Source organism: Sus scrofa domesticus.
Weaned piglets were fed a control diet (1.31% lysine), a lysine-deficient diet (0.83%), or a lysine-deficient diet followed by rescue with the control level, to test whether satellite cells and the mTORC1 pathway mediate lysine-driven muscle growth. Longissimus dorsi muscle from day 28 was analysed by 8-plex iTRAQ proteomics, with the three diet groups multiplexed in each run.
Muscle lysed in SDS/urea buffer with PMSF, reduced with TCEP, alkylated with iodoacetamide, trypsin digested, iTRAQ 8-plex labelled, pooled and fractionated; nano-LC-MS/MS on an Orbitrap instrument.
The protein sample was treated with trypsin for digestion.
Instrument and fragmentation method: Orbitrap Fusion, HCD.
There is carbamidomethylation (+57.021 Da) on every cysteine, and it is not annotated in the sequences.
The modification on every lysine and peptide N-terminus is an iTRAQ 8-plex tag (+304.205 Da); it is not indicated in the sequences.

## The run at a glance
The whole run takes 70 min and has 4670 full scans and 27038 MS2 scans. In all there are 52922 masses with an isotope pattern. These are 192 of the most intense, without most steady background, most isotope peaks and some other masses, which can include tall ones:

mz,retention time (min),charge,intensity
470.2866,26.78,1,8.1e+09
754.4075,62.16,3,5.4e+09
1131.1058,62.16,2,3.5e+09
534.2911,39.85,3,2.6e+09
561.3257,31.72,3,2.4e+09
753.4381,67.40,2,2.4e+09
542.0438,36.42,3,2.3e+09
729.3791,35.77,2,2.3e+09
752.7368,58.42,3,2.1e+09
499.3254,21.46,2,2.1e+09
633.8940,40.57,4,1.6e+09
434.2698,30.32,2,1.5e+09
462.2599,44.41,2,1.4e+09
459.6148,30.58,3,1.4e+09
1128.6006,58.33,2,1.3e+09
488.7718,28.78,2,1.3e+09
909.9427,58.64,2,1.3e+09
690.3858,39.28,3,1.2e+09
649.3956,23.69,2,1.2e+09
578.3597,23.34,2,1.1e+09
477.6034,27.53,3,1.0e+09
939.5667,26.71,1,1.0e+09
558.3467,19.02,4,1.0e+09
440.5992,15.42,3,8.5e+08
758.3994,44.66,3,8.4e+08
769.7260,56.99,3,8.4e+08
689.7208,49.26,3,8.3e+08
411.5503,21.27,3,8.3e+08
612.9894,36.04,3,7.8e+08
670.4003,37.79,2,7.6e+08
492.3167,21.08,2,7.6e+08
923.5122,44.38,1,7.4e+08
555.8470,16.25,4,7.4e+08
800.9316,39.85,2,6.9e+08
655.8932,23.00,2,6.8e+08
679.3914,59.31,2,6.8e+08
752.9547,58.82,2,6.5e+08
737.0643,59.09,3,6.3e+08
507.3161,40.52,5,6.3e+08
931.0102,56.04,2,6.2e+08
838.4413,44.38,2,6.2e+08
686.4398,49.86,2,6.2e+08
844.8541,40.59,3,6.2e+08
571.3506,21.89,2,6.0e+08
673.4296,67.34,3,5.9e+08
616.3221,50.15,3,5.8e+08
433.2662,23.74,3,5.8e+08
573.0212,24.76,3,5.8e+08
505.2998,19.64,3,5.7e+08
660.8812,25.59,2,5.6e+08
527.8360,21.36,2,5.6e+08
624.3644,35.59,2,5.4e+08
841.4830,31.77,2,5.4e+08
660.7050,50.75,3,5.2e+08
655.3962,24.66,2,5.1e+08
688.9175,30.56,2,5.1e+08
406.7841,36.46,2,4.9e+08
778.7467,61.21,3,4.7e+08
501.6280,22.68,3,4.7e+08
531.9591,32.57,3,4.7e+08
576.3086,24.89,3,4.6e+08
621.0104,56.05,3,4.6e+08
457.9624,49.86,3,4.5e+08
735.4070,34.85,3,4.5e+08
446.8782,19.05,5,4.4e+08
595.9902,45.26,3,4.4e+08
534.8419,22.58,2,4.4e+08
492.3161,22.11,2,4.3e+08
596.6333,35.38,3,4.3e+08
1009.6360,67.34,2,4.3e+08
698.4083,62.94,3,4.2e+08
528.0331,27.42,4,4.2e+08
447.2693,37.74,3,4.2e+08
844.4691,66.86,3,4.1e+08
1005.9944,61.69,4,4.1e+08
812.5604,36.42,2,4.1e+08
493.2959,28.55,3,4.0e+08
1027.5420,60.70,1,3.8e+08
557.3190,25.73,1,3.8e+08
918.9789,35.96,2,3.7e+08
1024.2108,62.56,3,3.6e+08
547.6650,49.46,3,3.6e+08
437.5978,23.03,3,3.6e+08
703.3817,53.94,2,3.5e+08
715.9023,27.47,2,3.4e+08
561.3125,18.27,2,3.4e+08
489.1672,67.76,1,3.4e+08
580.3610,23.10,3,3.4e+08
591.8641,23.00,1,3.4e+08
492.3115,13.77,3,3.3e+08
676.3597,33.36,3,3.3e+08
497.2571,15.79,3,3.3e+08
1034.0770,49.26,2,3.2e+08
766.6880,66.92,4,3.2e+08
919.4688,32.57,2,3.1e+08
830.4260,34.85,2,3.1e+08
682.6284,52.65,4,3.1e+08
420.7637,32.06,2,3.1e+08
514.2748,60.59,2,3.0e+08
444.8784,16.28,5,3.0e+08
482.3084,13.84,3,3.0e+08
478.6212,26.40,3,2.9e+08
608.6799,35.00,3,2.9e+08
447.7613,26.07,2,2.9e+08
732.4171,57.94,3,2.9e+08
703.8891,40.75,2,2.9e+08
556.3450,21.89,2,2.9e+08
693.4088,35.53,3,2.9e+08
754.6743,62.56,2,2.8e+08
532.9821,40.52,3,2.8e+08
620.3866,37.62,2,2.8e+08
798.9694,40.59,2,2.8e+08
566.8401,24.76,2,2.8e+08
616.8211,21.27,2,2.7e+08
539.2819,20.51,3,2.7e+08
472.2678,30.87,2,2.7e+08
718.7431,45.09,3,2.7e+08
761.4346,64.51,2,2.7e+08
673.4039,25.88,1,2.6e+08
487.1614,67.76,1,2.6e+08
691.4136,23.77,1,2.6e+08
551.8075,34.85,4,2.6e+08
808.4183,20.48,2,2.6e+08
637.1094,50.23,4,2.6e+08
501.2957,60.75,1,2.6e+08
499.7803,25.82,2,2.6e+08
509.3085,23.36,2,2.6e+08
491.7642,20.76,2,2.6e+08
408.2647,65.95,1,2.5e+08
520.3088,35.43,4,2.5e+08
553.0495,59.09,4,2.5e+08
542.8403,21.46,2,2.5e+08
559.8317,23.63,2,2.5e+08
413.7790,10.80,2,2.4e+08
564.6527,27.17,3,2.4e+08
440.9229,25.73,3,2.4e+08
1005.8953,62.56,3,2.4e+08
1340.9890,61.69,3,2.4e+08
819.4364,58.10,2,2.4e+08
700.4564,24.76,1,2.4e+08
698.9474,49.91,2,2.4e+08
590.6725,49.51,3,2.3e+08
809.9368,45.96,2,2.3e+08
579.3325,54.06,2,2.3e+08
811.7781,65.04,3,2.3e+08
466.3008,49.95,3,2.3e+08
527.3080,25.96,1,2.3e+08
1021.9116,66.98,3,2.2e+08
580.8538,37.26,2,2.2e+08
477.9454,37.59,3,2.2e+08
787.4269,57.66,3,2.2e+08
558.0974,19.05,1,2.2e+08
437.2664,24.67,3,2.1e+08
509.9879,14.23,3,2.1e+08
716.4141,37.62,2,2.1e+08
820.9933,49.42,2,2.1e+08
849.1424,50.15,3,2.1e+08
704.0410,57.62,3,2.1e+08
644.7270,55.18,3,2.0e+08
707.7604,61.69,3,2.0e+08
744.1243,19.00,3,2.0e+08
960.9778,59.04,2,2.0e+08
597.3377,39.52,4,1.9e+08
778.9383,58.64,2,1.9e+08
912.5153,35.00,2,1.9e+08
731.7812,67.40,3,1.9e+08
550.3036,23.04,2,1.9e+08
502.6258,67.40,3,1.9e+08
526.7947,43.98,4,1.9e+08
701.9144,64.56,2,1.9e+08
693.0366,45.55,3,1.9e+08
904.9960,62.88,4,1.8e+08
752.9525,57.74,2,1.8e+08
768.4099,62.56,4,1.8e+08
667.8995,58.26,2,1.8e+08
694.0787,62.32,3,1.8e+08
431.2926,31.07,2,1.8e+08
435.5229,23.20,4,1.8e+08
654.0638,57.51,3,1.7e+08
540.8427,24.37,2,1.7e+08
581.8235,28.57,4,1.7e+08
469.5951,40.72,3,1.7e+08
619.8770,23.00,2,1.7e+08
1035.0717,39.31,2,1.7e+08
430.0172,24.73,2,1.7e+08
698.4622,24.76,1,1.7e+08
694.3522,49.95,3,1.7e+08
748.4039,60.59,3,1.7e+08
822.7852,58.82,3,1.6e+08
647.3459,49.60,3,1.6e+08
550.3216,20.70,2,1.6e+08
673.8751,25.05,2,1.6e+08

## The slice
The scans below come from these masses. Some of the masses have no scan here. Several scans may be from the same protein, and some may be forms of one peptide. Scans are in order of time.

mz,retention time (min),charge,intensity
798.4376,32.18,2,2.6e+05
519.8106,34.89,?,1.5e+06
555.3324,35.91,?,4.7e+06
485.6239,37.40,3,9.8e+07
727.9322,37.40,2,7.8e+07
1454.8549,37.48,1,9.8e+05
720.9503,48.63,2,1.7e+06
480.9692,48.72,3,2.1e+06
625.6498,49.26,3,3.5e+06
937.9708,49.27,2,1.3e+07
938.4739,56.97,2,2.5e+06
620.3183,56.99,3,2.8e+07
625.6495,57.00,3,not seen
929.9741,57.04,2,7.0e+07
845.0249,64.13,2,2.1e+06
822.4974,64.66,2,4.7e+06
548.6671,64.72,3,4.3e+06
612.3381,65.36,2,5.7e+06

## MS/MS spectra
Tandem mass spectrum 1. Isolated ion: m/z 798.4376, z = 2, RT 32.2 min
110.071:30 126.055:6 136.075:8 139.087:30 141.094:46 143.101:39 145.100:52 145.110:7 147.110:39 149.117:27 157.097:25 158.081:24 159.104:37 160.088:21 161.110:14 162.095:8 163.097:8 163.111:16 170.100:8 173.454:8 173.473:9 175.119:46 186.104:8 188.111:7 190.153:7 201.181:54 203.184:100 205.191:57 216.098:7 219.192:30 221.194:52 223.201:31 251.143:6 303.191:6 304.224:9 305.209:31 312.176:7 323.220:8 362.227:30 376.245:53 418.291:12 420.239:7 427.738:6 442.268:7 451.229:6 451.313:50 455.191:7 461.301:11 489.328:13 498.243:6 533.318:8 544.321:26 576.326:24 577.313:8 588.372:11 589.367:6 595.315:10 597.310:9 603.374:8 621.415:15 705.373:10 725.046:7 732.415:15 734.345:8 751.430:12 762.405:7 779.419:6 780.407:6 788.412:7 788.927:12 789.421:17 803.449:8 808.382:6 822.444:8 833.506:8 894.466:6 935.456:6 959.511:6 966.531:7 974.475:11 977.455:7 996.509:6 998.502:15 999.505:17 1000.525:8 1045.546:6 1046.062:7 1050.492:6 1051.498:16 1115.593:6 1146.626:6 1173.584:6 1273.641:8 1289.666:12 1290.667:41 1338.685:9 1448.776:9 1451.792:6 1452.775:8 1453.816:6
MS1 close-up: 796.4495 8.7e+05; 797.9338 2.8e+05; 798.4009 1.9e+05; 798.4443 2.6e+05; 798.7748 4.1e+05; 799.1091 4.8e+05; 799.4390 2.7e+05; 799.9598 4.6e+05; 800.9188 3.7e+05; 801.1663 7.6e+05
Fragment annotation:
362.23	b1+
451.31	y1+
461.30	b2+
576.33	b3+
621.42	y3+
705.37	b4+
762.41	b5+
789.42	p-NH3++
833.51	y5+
974.48	b7+
Proposed peptide: GVDEGPDGLK selected as M+1, probability 50%
Protein: Glycerol-3-phosphate dehydrogenase [NAD(+)] (GPD1, A0A8D0QB15), if the peptide is right

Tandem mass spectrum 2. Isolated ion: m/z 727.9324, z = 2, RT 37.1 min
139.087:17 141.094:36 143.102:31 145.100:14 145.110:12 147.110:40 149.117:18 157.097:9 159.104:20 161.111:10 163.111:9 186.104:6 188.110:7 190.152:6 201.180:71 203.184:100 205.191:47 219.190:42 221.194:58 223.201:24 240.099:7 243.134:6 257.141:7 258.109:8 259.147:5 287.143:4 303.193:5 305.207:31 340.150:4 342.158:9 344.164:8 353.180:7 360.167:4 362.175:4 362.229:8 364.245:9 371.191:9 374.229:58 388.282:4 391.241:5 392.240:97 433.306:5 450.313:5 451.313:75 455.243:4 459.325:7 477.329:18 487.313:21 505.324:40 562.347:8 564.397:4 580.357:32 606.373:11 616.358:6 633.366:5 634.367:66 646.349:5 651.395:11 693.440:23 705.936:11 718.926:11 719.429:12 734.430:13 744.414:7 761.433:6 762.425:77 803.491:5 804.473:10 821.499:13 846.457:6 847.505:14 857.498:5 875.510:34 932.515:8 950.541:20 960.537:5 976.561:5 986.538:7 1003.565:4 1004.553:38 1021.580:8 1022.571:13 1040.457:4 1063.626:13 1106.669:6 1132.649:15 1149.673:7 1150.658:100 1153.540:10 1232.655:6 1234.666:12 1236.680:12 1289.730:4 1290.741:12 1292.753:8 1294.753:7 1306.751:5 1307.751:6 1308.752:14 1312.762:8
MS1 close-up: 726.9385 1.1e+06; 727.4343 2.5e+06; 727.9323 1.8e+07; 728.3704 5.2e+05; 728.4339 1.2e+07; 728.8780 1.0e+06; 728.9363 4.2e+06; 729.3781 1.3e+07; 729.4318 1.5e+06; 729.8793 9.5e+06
Fragment annotation:
353.18	int(IEQ-H2O)
364.25	a1+
371.19	int(IEQ)
392.24	b1+
433.31	y1-H2O+
451.31	y1+
477.33	a2+
487.31	b2-H2O+
505.32	b2+
562.35	y2-H2O+
580.36	y2+
606.37	a3+
616.36	b3-H2O+
634.37	b3+
693.44	y3+
718.93	p-H2O++
719.43	p-H2O++ isotope
734.43	a4+
744.41	b4-H2O+
762.43	b4+
803.49	y4-H2O+
804.47	y4-NH3+
821.50	y4+
857.50	b5-H2O+
875.51	b5+
950.54	y5+
976.56	a6+
986.54	b6-H2O+
1004.55	b6+
1063.63	y6+
Proposed peptide: SIEQLEK, probability 98%
Protein: Glycerol-3-phosphate dehydrogenase [NAD(+)] (GPD1, A0A8D0QB15)

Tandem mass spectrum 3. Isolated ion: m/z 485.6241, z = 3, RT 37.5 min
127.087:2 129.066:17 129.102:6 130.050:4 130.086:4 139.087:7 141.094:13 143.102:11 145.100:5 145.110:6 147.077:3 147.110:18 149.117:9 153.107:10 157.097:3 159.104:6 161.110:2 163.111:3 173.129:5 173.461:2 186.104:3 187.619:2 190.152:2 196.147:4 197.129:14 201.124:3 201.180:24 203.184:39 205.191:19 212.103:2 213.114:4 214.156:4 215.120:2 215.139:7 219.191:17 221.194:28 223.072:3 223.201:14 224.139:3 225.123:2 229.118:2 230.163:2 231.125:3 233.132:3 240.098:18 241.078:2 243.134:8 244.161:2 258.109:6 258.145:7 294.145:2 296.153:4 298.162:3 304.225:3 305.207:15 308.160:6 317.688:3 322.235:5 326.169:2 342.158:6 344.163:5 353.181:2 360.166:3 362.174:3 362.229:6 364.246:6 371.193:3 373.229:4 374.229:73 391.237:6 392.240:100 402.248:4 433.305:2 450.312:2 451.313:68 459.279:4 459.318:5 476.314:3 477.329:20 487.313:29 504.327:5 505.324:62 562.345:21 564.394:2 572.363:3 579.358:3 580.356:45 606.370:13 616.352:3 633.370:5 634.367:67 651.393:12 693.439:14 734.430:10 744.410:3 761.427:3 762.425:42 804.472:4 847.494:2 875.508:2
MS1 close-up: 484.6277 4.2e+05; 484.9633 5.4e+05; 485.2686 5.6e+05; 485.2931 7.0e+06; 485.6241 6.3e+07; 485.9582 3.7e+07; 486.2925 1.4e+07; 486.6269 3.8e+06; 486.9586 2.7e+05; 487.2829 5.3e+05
Same neutral mass as scan 2, at another charge and at about the same time. The peaks in common include scan 2's b1+, b2+, b3+, b4+, b5+, y1+, y2+ and y3+.
Fragment annotation:
215.14	int(IE-CO)
225.12	int(IE-H2O)
240.10	int(EQ-H2O)
243.13	int(IE)
258.11	int(EQ)
353.18	int(IEQ-H2O)
364.25	a1+
371.19	int(IEQ)
392.24	b1+
402.25	y4-H2O++
433.31	y1-H2O+
451.31	y1+
477.33	a2+
487.31	b2-H2O+
505.32	b2+
562.35	y2-H2O+
580.36	y2+
606.37	a3+
616.35	b3-H2O+
634.37	b3+
693.44	y3+
734.43	a4+
744.41	b4-H2O+
762.43	b4+
804.47	y4-NH3+
875.51	b5+
Proposed peptide: SIEQLEK, probability 98%
Protein: Glycerol-3-phosphate dehydrogenase [NAD(+)] (GPD1, A0A8D0QB15)

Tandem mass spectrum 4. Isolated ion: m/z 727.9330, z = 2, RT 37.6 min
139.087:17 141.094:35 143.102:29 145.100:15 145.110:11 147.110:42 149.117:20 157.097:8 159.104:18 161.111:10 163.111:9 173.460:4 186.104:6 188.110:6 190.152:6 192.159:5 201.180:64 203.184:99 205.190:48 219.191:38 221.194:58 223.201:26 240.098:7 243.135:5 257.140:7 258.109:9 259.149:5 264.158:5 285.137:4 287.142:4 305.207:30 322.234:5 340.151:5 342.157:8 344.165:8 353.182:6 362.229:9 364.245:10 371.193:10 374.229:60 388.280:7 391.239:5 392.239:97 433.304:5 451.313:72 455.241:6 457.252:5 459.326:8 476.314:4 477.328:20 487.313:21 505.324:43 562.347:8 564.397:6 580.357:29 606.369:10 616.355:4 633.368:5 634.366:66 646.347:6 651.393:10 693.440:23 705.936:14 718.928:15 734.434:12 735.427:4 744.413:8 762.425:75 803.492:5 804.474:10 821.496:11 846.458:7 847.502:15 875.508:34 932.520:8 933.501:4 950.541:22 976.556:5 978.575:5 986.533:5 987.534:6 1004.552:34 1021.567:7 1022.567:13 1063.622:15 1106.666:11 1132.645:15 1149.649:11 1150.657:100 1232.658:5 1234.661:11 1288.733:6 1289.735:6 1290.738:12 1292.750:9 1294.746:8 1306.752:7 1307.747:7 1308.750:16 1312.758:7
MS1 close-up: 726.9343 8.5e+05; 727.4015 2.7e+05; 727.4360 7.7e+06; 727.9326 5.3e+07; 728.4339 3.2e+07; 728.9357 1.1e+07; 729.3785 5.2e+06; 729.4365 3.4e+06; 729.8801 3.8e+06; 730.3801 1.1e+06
The same neutral mass as scan 3, in a different charge state and at about the same time. The peaks in common include scan 3's b1+, b2+, b3+, b4+, b5+, y1+, y2+ and y3+.
Fragment annotation:
353.18	int(IEQ-H2O)
364.25	a1+
371.19	int(IEQ)
392.24	b1+
433.30	y1-H2O+
451.31	y1+
477.33	a2+
487.31	b2-H2O+
505.32	b2+
562.35	y2-H2O+
580.36	y2+
606.37	a3+
616.36	b3-H2O+
634.37	b3+
693.44	y3+
718.93	p-H2O++
734.43	a4+
744.41	b4-H2O+
762.43	b4+
803.49	y4-H2O+
804.47	y4-NH3+
821.50	y4+
875.51	b5+
932.52	y5-H2O+
933.50	y5-NH3+
950.54	y5+
976.56	a6+
986.53	b6-H2O+
987.53	b6-NH3+
1004.55	b6+
1063.62	y6+
Proposed peptide: SIEQLEK, probability 98%
Protein: Glycerol-3-phosphate dehydrogenase [NAD(+)] (GPD1, A0A8D0QB15)

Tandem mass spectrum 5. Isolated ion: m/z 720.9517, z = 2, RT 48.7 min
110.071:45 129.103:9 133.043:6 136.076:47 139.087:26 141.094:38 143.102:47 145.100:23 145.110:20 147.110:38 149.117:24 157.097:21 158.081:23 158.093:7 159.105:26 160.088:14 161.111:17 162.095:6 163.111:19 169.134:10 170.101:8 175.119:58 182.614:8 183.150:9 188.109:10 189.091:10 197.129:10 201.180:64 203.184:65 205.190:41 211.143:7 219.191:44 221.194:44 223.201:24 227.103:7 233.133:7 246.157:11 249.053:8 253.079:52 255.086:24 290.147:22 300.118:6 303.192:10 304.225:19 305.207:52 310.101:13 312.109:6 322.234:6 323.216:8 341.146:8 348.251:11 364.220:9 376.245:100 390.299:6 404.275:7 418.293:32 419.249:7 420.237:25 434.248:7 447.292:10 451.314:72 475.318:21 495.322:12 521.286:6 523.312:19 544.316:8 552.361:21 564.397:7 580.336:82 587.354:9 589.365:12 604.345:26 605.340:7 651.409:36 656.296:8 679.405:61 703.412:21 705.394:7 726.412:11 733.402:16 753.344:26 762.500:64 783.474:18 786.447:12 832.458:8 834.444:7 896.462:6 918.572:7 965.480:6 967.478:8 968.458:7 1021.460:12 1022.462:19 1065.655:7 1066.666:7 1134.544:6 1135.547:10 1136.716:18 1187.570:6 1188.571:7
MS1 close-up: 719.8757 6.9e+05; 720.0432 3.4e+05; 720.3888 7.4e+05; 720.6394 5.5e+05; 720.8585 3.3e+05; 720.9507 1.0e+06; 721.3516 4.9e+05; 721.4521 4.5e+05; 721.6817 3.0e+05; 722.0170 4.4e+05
Fragment annotation:
348.25	a1+
376.25	b1+
451.31	y1+
495.32	a2+
523.31	b2+
552.36	y2+
580.34	b3+
651.41	a4+
679.41	b4+
762.50	y4+
918.57	y6+
1065.66	y7+
1066.67	y7+ isotope
Proposed peptide: AFGVPLTK, probability 98%
Protein: Short-chain specific acyl-CoA dehydrogenase, mitochondrial (ACADS, P79273)

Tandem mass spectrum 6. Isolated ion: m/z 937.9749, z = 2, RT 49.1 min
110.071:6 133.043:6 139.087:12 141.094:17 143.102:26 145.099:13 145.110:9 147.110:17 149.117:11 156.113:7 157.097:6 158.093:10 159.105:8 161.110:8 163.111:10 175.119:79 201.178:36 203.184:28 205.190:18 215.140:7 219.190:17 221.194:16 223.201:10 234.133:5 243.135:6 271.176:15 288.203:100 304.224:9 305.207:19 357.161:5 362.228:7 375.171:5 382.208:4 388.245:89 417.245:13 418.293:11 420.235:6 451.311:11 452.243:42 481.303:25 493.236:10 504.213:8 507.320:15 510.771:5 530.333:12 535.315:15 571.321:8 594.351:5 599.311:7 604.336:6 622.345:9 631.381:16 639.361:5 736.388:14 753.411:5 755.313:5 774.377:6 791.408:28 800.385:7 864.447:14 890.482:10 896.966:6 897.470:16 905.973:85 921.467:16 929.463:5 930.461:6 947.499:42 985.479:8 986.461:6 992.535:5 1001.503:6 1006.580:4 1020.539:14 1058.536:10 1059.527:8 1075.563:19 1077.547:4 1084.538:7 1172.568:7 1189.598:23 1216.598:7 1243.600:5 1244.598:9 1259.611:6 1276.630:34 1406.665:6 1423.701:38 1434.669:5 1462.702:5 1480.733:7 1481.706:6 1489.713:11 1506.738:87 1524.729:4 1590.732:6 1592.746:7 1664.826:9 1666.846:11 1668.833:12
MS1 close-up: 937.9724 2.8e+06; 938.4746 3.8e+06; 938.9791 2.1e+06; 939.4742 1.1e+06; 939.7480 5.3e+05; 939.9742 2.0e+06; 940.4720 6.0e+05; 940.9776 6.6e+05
Fragment annotation:
133.04	Imm-C(cam)
158.09	y1-NH3+
175.12	y1+
271.18	y2-NH3+
288.20	y2+
357.16	int(CTL-H2O)
375.17	int(CTL)
417.25	y3+
452.24	b1+
504.21	int(CTLE)
530.33	y4+
535.32	b2-CH4SO+
571.32	a2+
599.31	b2+
631.38	y5+
774.38	y6-NH3+
791.41	y6+
800.39	b4+
864.45	b5-CH4SO+
890.48	y7+
905.97	p-CH4SO++
929.46	p-NH3++
930.46	y8-NH3+
947.50	y8+
985.48	b6+
1020.54	b7-CH4SO+
1058.54	y9-NH3+
1075.56	y9+
1084.54	b7+
1172.57	y10-NH3+
1189.60	y10+
1259.61	y11-NH3+
1276.63	y11+
1406.67	y12-NH3+
1423.70	y12+
Proposed peptide: M[+15.9949]FSNQGVCTLEIR, probability 99%
Protein: Myosin-binding protein C, slow-type (A0A480SD24)

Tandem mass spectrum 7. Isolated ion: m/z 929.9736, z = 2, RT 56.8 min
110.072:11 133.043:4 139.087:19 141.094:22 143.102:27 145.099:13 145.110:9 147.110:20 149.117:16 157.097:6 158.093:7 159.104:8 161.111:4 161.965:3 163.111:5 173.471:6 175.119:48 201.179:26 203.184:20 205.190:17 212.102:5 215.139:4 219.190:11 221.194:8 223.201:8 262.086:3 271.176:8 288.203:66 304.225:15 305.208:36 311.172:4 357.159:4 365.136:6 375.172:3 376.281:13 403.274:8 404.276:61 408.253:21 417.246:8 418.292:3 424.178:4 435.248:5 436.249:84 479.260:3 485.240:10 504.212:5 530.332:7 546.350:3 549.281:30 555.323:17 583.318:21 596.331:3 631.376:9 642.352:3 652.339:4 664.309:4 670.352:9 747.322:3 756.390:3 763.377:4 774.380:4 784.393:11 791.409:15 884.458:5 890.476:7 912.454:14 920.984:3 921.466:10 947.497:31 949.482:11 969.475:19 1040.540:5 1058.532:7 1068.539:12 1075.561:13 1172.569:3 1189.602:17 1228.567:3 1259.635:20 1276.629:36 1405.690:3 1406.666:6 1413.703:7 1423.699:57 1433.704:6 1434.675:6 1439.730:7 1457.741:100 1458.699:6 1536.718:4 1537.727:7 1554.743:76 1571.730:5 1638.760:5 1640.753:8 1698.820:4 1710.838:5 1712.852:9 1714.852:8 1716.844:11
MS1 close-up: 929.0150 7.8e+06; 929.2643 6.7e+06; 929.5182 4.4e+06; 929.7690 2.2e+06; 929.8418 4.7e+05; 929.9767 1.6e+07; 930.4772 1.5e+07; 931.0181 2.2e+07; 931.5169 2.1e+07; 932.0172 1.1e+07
Against scan 6, the neutral mass is about 16.00 Da lighter. Shared peaks include that scan's y5+, y6+, y7+, y8+, y9+, y10+, y11+ and y12+. Moved by the same mass: that scan's b1+ to 436.25, b2+ to 583.32, b4+ to 784.39, b6+ to 969.48, b7+ to 1068.54.
Fragment annotation:
133.04	Imm-C(cam)
157.10	int(GV)
158.09	y1-NH3+
175.12	y1+
215.14	int(TL)
262.09	int(CT)
271.18	y2-NH3+
288.20	y2+
357.16	int(CTL-H2O)
375.17	int(CTL)
408.25	a1+
417.25	y3+
436.25	b1+
504.21	int(CTLE)
530.33	y4+
555.32	a2+
583.32	b2+
631.38	y5+
642.35	a3+
652.34	b3-H2O+
670.35	b3+
774.38	y6-NH3+
784.39	b4+
791.41	y6+
884.46	a5+
890.48	y7+
912.45	b5+
920.98	p-H2O++
921.47	p-NH3++
947.50	y8+
969.48	b6+
1058.53	y9-NH3+
1068.54	b7+
1075.56	y9+
1172.57	y10-NH3+
1189.60	y10+
1228.57	b8+
1276.63	y11+
1405.69	y12-H2O+
1406.67	y12-NH3+
1423.70	y12+
1554.74	b11-NH3+
1571.73	b11+
Proposed peptide: MFSNQGVCTLEIR, probability 99%
Protein: Myosin-binding protein C, slow-type (A0A480SD24)

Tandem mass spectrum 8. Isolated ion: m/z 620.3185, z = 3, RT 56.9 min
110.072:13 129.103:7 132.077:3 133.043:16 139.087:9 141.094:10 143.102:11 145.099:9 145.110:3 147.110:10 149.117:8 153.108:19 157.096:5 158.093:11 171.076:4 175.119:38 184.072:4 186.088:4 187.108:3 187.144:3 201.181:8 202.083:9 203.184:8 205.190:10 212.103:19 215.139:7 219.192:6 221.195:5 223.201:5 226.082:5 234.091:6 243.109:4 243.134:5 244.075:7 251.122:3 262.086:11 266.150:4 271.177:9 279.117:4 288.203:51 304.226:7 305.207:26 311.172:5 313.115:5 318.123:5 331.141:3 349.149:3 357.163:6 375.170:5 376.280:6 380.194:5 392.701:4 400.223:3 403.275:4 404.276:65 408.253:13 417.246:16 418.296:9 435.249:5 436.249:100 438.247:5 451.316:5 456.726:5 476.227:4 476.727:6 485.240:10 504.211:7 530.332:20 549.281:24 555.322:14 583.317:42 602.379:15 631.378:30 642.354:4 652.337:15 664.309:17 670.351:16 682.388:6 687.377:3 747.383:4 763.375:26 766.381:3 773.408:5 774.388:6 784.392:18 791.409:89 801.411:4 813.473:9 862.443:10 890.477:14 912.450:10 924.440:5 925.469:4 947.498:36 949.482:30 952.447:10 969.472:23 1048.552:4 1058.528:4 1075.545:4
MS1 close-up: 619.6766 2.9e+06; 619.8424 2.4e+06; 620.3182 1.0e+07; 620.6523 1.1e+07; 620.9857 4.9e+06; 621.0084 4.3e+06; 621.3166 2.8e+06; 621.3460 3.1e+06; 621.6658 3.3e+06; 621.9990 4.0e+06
The same neutral mass as scan 7, at another charge and at about the same time. Recurring here: scan 7's y2+, y3+, y4+, y5+, y6+, y7+, y8+ and y9+.
Fragment annotation:
129.10	int(GV-CO)
133.04	Imm-C(cam)
157.10	int(GV)
158.09	y1-NH3+
175.12	y1+
184.07	int(SN-H2O)
186.09	int(QG)
187.14	int(TL-CO)
202.08	int(SN)
215.14	int(TL)
234.09	int(CT-CO)
243.11	int(NQ)
243.13	int(LE)
244.08	int(CT-H2O)
262.09	int(CT)
271.18	y2-NH3+
288.20	y2+
331.14	int(FSN-H2O)
349.15	int(FSN)
375.17	int(CTL)
400.22	y3-NH3+
408.25	a1+
417.25	y3+
436.25	b1+
504.21	int(CTLE)
530.33	y4+
555.32	a2+
583.32	b2+
631.38	y5+
642.35	a3+
652.34	b3-H2O+
670.35	b3+
766.38	b4-H2O+
773.41	y6-H2O+
774.39	y6-NH3+
784.39	b4+
791.41	y6+
890.48	y7+
912.45	b5+
947.50	y8+
952.45	b6-NH3+
969.47	b6+
1058.53	y9-NH3+
1075.55	y9+
Proposed peptide: MFSNQGVCTLEIR, probability 99%
Protein: Myosin-binding protein C, slow-type (A0A480SD24)
Likely interfering peptide: VPTPNVSVVDLTCR (3+, m/z 621.01): y4+ 549.28, b3+ 602.38, y5+ 664.31, y6+ 763.38, b5+ 813.47, y7+ 862.44, y8+ 949.48, y9+ 1048.55

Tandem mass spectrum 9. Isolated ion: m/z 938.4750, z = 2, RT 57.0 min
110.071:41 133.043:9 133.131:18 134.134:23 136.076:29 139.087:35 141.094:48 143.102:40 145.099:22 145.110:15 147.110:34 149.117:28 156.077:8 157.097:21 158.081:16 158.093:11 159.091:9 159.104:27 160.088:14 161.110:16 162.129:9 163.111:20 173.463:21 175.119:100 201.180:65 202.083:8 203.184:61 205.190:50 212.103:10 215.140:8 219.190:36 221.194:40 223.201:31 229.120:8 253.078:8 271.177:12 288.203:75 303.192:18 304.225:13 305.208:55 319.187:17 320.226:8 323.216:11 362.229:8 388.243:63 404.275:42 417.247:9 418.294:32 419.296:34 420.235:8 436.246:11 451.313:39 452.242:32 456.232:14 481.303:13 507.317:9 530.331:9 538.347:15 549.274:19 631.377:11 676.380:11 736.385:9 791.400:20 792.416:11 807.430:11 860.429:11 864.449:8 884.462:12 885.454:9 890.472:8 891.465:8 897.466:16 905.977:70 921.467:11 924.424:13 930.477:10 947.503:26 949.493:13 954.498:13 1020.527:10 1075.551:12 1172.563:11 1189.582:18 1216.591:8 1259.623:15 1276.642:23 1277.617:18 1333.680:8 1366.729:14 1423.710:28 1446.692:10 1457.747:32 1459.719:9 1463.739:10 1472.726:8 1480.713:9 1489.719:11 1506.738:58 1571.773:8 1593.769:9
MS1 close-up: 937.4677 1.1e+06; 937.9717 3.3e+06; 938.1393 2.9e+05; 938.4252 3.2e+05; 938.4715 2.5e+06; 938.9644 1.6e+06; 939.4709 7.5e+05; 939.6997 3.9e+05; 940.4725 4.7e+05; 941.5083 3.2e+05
Fragment annotation:
133.04	Imm-C(cam)
158.09	y1-NH3+
175.12	y1+
271.18	y2-NH3+
288.20	y2+
417.25	y3+
452.24	b1+
530.33	y4+
631.38	y5+
791.40	y6+
864.45	b5-CH4SO+
890.47	y7+
905.98	p-CH4SO++
921.47	b6-CH4SO+
930.48	y8-NH3+
947.50	y8+
1075.55	y9+
1172.56	y10-NH3+
1189.58	y10+
1259.62	y11-NH3+
1276.64	y11+
1423.71	y12+
Proposed peptide: M[+15.9949]FSNQGVCTLEIR selected as M+1, probability 99%
Protein: Myosin-binding protein C, slow-type (A0A480SD24)

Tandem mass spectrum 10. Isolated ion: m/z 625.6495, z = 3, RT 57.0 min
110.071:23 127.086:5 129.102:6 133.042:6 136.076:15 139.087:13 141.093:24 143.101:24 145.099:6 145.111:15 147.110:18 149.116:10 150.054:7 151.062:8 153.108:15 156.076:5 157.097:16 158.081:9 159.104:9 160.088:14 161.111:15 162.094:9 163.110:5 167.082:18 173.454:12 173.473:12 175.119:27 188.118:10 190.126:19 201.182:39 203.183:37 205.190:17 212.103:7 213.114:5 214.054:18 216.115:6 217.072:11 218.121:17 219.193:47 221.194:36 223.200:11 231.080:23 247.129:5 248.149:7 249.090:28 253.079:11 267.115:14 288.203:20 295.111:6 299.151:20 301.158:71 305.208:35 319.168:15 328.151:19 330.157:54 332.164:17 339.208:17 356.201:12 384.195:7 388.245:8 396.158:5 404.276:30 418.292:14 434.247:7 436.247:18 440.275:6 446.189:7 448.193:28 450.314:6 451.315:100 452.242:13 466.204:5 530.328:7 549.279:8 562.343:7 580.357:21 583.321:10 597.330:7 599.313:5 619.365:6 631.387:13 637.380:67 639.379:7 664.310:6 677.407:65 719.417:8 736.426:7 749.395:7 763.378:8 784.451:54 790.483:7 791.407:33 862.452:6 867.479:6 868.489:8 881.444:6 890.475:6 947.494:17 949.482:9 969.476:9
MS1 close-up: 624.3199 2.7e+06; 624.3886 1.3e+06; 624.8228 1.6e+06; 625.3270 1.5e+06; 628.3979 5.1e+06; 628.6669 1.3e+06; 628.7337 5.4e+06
The same neutral mass as scan 6, in a different charge state, but 8 min later. The peaks in common include that scan's b1+, b2+, y1+, y2+, y4+, y6+, y7+ and y8+.
Fragment annotation:
133.04	Imm-C(cam)
175.12	y1+
288.20	y2+
452.24	b1+
530.33	y4+
599.31	b2+
791.41	y6+
890.48	y7+
947.49	y8+
Proposed peptide: M[+15.9949]FSNQGVCTLEIR, probability 90%
Protein: Myosin-binding protein C, slow-type (A0A480SD24)

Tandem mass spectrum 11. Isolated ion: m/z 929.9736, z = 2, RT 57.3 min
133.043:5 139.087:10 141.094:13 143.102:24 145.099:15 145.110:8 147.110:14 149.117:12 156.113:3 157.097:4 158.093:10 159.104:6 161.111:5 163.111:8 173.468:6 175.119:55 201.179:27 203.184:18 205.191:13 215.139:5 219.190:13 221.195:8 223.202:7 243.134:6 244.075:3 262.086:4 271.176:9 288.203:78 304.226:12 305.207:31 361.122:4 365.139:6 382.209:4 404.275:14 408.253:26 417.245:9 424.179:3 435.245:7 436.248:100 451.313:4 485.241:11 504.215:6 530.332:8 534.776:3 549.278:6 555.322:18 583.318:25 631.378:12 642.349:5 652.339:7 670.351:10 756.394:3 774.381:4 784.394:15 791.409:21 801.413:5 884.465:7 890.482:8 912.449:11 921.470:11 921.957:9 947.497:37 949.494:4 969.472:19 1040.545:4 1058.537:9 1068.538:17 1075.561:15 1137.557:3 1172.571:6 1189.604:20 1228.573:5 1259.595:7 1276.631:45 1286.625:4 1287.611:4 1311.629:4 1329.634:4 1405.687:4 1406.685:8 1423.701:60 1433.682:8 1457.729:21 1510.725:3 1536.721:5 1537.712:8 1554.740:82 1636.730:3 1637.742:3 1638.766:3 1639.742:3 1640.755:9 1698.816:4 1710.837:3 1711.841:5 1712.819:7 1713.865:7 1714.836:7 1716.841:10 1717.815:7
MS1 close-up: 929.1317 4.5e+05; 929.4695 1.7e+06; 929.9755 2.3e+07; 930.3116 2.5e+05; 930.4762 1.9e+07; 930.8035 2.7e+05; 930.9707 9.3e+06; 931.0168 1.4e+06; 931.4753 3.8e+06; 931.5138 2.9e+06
The same precursor as scan 7 and at about the same time. Shared peaks include that scan's y5+, y6+, y7+, y8+, y9+, y10+, y11+ and y12+.
Fragment annotation:
133.04	Imm-C(cam)
157.10	int(GV)
158.09	y1-NH3+
175.12	y1+
215.14	int(TL)
243.13	int(LE)
244.08	int(CT-H2O)
262.09	int(CT)
271.18	y2-NH3+
288.20	y2+
408.25	a1+
417.25	y3+
436.25	b1+
504.22	int(CTLE)
530.33	y4+
555.32	a2+
583.32	b2+
631.38	y5+
642.35	a3+
652.34	b3-H2O+
670.35	b3+
774.38	y6-NH3+
784.39	b4+
791.41	y6+
884.47	a5+
890.48	y7+
912.45	b5+
921.47	p-NH3++
947.50	y8+
969.47	b6+
1040.55	a7+
1058.54	y9-NH3+
1068.54	b7+
1075.56	y9+
1172.57	y10-NH3+
1189.60	y10+
1228.57	b8+
1259.60	y11-NH3+
1276.63	y11+
1311.63	b9-H2O+
1329.63	b9+
1405.69	y12-H2O+
1406.69	y12-NH3+
1423.70	y12+
1554.74	b11-NH3+
Proposed peptide: MFSNQGVCTLEIR, probability 99%
Protein: Myosin-binding protein C, slow-type (A0A480SD24)

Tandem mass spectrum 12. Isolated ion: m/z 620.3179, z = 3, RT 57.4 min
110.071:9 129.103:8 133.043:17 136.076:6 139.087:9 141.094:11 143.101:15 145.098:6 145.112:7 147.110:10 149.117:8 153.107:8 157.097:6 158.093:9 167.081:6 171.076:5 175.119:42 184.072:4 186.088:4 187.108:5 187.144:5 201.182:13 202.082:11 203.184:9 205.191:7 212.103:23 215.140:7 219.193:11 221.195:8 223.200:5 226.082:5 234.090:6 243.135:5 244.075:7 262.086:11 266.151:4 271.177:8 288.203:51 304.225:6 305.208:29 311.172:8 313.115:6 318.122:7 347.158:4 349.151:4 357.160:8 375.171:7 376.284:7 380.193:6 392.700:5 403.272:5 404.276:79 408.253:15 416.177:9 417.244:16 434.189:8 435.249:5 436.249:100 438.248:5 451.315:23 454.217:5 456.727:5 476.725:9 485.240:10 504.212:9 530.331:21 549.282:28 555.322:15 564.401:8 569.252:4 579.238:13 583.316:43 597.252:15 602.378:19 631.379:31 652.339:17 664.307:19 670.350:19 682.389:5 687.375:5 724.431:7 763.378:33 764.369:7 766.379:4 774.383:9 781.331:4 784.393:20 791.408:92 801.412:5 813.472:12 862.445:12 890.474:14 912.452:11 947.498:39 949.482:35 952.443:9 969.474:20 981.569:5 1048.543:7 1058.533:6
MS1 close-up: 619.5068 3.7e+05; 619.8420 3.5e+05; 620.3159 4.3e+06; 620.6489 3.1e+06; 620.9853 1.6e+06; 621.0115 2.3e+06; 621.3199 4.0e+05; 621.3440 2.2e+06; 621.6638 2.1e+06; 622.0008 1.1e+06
Same neutral mass as scan 7, in a different charge state. Shared peaks include scan 7's y1+, y2+, y3+, y4+, y5+, y6+, y7+ and y8+.
Fragment annotation:
129.10	int(GV-CO)
133.04	Imm-C(cam)
157.10	int(GV)
158.09	y1-NH3+
175.12	y1+
184.07	int(SN-H2O)
186.09	int(QG)
187.14	int(TL-CO)
202.08	int(SN)
215.14	int(TL)
234.09	int(CT-CO)
243.14	int(LE)
244.08	int(CT-H2O)
262.09	int(CT)
271.18	y2-NH3+
288.20	y2+
349.15	int(FSN)
357.16	int(CTL-H2O)
375.17	int(CTL)
408.25	a1+
417.24	y3+
436.25	b1+
504.21	int(CTLE)
530.33	y4+
555.32	a2+
583.32	b2+
631.38	y5+
652.34	b3-H2O+
670.35	b3+
766.38	b4-H2O+
774.38	y6-NH3+
784.39	b4+
791.41	y6+
890.47	y7+
912.45	b5+
947.50	y8+
952.44	b6-NH3+
969.47	b6+
1058.53	y9-NH3+
Proposed peptide: MFSNQGVCTLEIR, probability 99%
Protein: Myosin-binding protein C, slow-type (A0A480SD24)

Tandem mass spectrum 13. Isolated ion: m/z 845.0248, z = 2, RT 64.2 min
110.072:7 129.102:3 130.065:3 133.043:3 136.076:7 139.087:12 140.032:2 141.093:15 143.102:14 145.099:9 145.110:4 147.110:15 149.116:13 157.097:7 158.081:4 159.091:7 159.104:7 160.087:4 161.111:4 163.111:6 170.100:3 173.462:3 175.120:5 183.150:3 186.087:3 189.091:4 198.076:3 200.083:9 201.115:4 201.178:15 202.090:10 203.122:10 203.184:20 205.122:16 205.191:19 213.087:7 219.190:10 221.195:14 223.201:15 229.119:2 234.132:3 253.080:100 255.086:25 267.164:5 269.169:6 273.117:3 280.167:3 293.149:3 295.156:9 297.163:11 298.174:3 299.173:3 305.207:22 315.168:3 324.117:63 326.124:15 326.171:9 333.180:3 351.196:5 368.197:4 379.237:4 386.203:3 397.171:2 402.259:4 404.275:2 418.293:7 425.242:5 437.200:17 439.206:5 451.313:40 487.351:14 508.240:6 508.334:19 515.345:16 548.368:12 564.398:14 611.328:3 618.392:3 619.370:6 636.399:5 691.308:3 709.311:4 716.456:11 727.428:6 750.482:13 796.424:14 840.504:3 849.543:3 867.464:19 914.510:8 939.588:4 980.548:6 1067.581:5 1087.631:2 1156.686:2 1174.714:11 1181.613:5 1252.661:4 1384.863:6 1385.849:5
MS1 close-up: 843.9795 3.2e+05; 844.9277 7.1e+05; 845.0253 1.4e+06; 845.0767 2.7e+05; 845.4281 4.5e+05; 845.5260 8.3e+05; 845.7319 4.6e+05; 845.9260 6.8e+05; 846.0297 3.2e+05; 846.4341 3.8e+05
Fragment annotation: none
Proposed peptide: no confident match

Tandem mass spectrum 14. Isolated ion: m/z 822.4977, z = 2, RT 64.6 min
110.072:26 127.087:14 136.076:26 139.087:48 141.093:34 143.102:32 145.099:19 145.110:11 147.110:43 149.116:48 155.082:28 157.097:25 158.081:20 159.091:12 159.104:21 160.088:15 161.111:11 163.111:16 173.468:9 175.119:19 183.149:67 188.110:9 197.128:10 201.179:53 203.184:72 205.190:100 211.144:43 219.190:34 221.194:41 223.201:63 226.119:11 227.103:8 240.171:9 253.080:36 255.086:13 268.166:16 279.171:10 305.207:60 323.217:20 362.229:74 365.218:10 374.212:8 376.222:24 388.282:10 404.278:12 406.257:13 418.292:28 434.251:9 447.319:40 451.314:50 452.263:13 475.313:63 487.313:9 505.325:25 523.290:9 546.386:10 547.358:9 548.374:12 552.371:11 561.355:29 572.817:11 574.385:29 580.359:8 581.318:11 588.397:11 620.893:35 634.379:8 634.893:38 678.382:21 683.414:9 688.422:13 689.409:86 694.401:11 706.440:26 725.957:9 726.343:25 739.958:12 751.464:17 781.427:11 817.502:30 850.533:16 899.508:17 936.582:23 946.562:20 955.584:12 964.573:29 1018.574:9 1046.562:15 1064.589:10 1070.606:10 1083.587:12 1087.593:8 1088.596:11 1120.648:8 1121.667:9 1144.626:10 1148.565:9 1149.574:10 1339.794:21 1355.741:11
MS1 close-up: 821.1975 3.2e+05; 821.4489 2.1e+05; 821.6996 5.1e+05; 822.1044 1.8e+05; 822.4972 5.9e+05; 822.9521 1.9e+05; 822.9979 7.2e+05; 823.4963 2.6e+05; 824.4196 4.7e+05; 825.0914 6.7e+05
Fragment annotation:
279.17	y2+
362.23	b1+
376.22	y3+
447.32	a2+
475.31	b2+
523.29	y4+
546.39	a3+
561.36	b5++
574.39	b3+
634.89	b6++
683.41	b7++
689.41	b4+
739.96	b8++
955.58	y5+
1070.61	y6+
Proposed peptide: GLVDKFPLF, probability 99%
Protein: Glycerol-3-phosphate dehydrogenase [NAD(+)] (GPD1, A0A8D0QB15)

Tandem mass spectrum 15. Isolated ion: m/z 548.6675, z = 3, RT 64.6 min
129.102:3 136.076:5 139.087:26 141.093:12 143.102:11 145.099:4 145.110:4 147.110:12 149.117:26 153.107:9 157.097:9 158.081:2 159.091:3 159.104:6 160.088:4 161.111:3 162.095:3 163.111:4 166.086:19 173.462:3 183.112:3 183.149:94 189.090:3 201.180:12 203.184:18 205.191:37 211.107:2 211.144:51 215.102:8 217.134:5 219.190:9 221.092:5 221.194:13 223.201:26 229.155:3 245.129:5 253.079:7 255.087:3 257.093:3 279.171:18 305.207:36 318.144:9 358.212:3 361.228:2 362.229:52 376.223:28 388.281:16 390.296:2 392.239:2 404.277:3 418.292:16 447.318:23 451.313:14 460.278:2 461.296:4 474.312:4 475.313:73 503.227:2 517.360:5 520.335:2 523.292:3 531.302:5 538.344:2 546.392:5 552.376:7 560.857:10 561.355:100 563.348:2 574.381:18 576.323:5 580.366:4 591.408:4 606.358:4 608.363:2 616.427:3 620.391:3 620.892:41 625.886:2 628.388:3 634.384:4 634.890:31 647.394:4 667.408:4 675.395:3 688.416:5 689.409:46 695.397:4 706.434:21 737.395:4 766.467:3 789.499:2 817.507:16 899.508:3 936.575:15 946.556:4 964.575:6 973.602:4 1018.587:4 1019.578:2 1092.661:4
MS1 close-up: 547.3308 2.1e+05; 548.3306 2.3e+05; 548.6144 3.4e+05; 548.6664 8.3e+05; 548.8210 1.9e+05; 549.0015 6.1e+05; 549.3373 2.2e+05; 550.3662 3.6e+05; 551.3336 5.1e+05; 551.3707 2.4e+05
The same neutral mass as scan 14, at another charge and at about the same time. Shared peaks include scan 14's b2+, b3+, b4+, b5++, b6++, y2+, y3+ and y4+.
Fragment annotation:
166.09	y1+
279.17	y2+
358.21	y3-H2O+
362.23	b1+
376.22	y3+
447.32	a2+
475.31	b2+
523.29	y4+
546.39	a3+
561.36	b5++
574.38	b3+
625.89	b6-H2O++
634.89	b6++
647.39	int(VDK)
689.41	b4+
695.40	int(DKF)
Proposed peptide: GLVDKFPLF, probability 99%
Protein: Glycerol-3-phosphate dehydrogenase [NAD(+)] (GPD1, A0A8D0QB15)

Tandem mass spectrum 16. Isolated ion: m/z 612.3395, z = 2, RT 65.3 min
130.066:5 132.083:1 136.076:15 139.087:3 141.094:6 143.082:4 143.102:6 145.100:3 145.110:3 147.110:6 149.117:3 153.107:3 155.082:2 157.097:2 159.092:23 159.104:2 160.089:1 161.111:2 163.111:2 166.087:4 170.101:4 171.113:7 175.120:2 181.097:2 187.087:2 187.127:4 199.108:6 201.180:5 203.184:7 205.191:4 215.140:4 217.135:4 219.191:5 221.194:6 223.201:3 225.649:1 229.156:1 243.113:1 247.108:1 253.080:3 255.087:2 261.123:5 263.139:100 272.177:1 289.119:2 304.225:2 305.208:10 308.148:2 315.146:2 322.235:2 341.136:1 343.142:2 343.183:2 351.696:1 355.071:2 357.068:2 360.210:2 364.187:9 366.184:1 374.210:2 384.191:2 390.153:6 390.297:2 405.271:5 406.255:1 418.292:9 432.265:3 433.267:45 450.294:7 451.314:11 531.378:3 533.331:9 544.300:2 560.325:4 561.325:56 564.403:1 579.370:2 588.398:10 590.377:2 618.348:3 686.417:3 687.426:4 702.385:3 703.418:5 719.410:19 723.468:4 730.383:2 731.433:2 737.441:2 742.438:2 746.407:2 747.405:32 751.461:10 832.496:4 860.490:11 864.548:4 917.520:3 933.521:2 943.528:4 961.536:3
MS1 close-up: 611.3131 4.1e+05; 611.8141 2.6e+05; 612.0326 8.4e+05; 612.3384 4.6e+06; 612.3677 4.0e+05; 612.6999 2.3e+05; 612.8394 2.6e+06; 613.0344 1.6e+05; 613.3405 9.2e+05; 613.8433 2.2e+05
Fragment annotation:
159.09	Imm-W
166.09	y1+
171.11	int(TP-CO)
181.10	int(TP-H2O)
199.11	int(TP)
215.14	int(IT)
263.14	y2+
315.15	int(QW)
364.19	y3+
405.27	a1+
433.27	b1+
533.33	a2+
544.30	b2-NH3+
561.33	b2+
719.41	a3+
730.38	b3-NH3+
747.41	b3+
832.50	a4+
860.49	b4+
943.53	b5-H2O+
961.54	b5+
Proposed peptide: QQWITPF, probability 98%
Protein: Short-chain specific acyl-CoA dehydrogenase, mitochondrial (ACADS, P79273)

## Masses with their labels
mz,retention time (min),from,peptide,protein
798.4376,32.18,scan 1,GVDEGPDGLK selected as M+1 (uncertain),"GPD1, if the peptide is right"
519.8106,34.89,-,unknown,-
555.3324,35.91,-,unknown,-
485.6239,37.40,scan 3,SIEQLEK,GPD1
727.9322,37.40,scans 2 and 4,SIEQLEK,GPD1
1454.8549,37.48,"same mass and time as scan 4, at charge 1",SIEQLEK,GPD1
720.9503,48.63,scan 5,AFGVPLTK,ACADS
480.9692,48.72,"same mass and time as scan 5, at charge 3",AFGVPLTK,ACADS
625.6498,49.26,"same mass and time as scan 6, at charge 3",M[+15.9949]FSNQGVCTLEIR,"Myosin-binding protein C, slow-type (A0A480SD24)"
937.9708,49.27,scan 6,M[+15.9949]FSNQGVCTLEIR,"Myosin-binding protein C, slow-type (A0A480SD24)"
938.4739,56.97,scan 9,M[+15.9949]FSNQGVCTLEIR selected as M+1,"Myosin-binding protein C, slow-type (A0A480SD24)"
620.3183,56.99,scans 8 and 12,MFSNQGVCTLEIR,"Myosin-binding protein C, slow-type (A0A480SD24)"
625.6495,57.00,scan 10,M[+15.9949]FSNQGVCTLEIR,"Myosin-binding protein C, slow-type (A0A480SD24)"
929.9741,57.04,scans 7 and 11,MFSNQGVCTLEIR,"Myosin-binding protein C, slow-type (A0A480SD24)"
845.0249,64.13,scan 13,unknown,-
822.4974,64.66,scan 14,GLVDKFPLF,GPD1
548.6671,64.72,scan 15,GLVDKFPLF,GPD1
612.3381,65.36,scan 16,QQWITPF,ACADS

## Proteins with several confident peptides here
- Scans 2, 3, 4, 14 and 15: 2 peptides of Glycerol-3-phosphate dehydrogenase [NAD(+)] (GPD1, A0A8D0QB15). These scans cover residues 338-344 and 369-377 of its 404 residues. Scan 1 may belong here too.
- Scans 5 and 16: 2 peptides of Short-chain specific acyl-CoA dehydrogenase, mitochondrial (ACADS, P79273). These scans cover residues 137-143 and 299-306 of its 413 residues.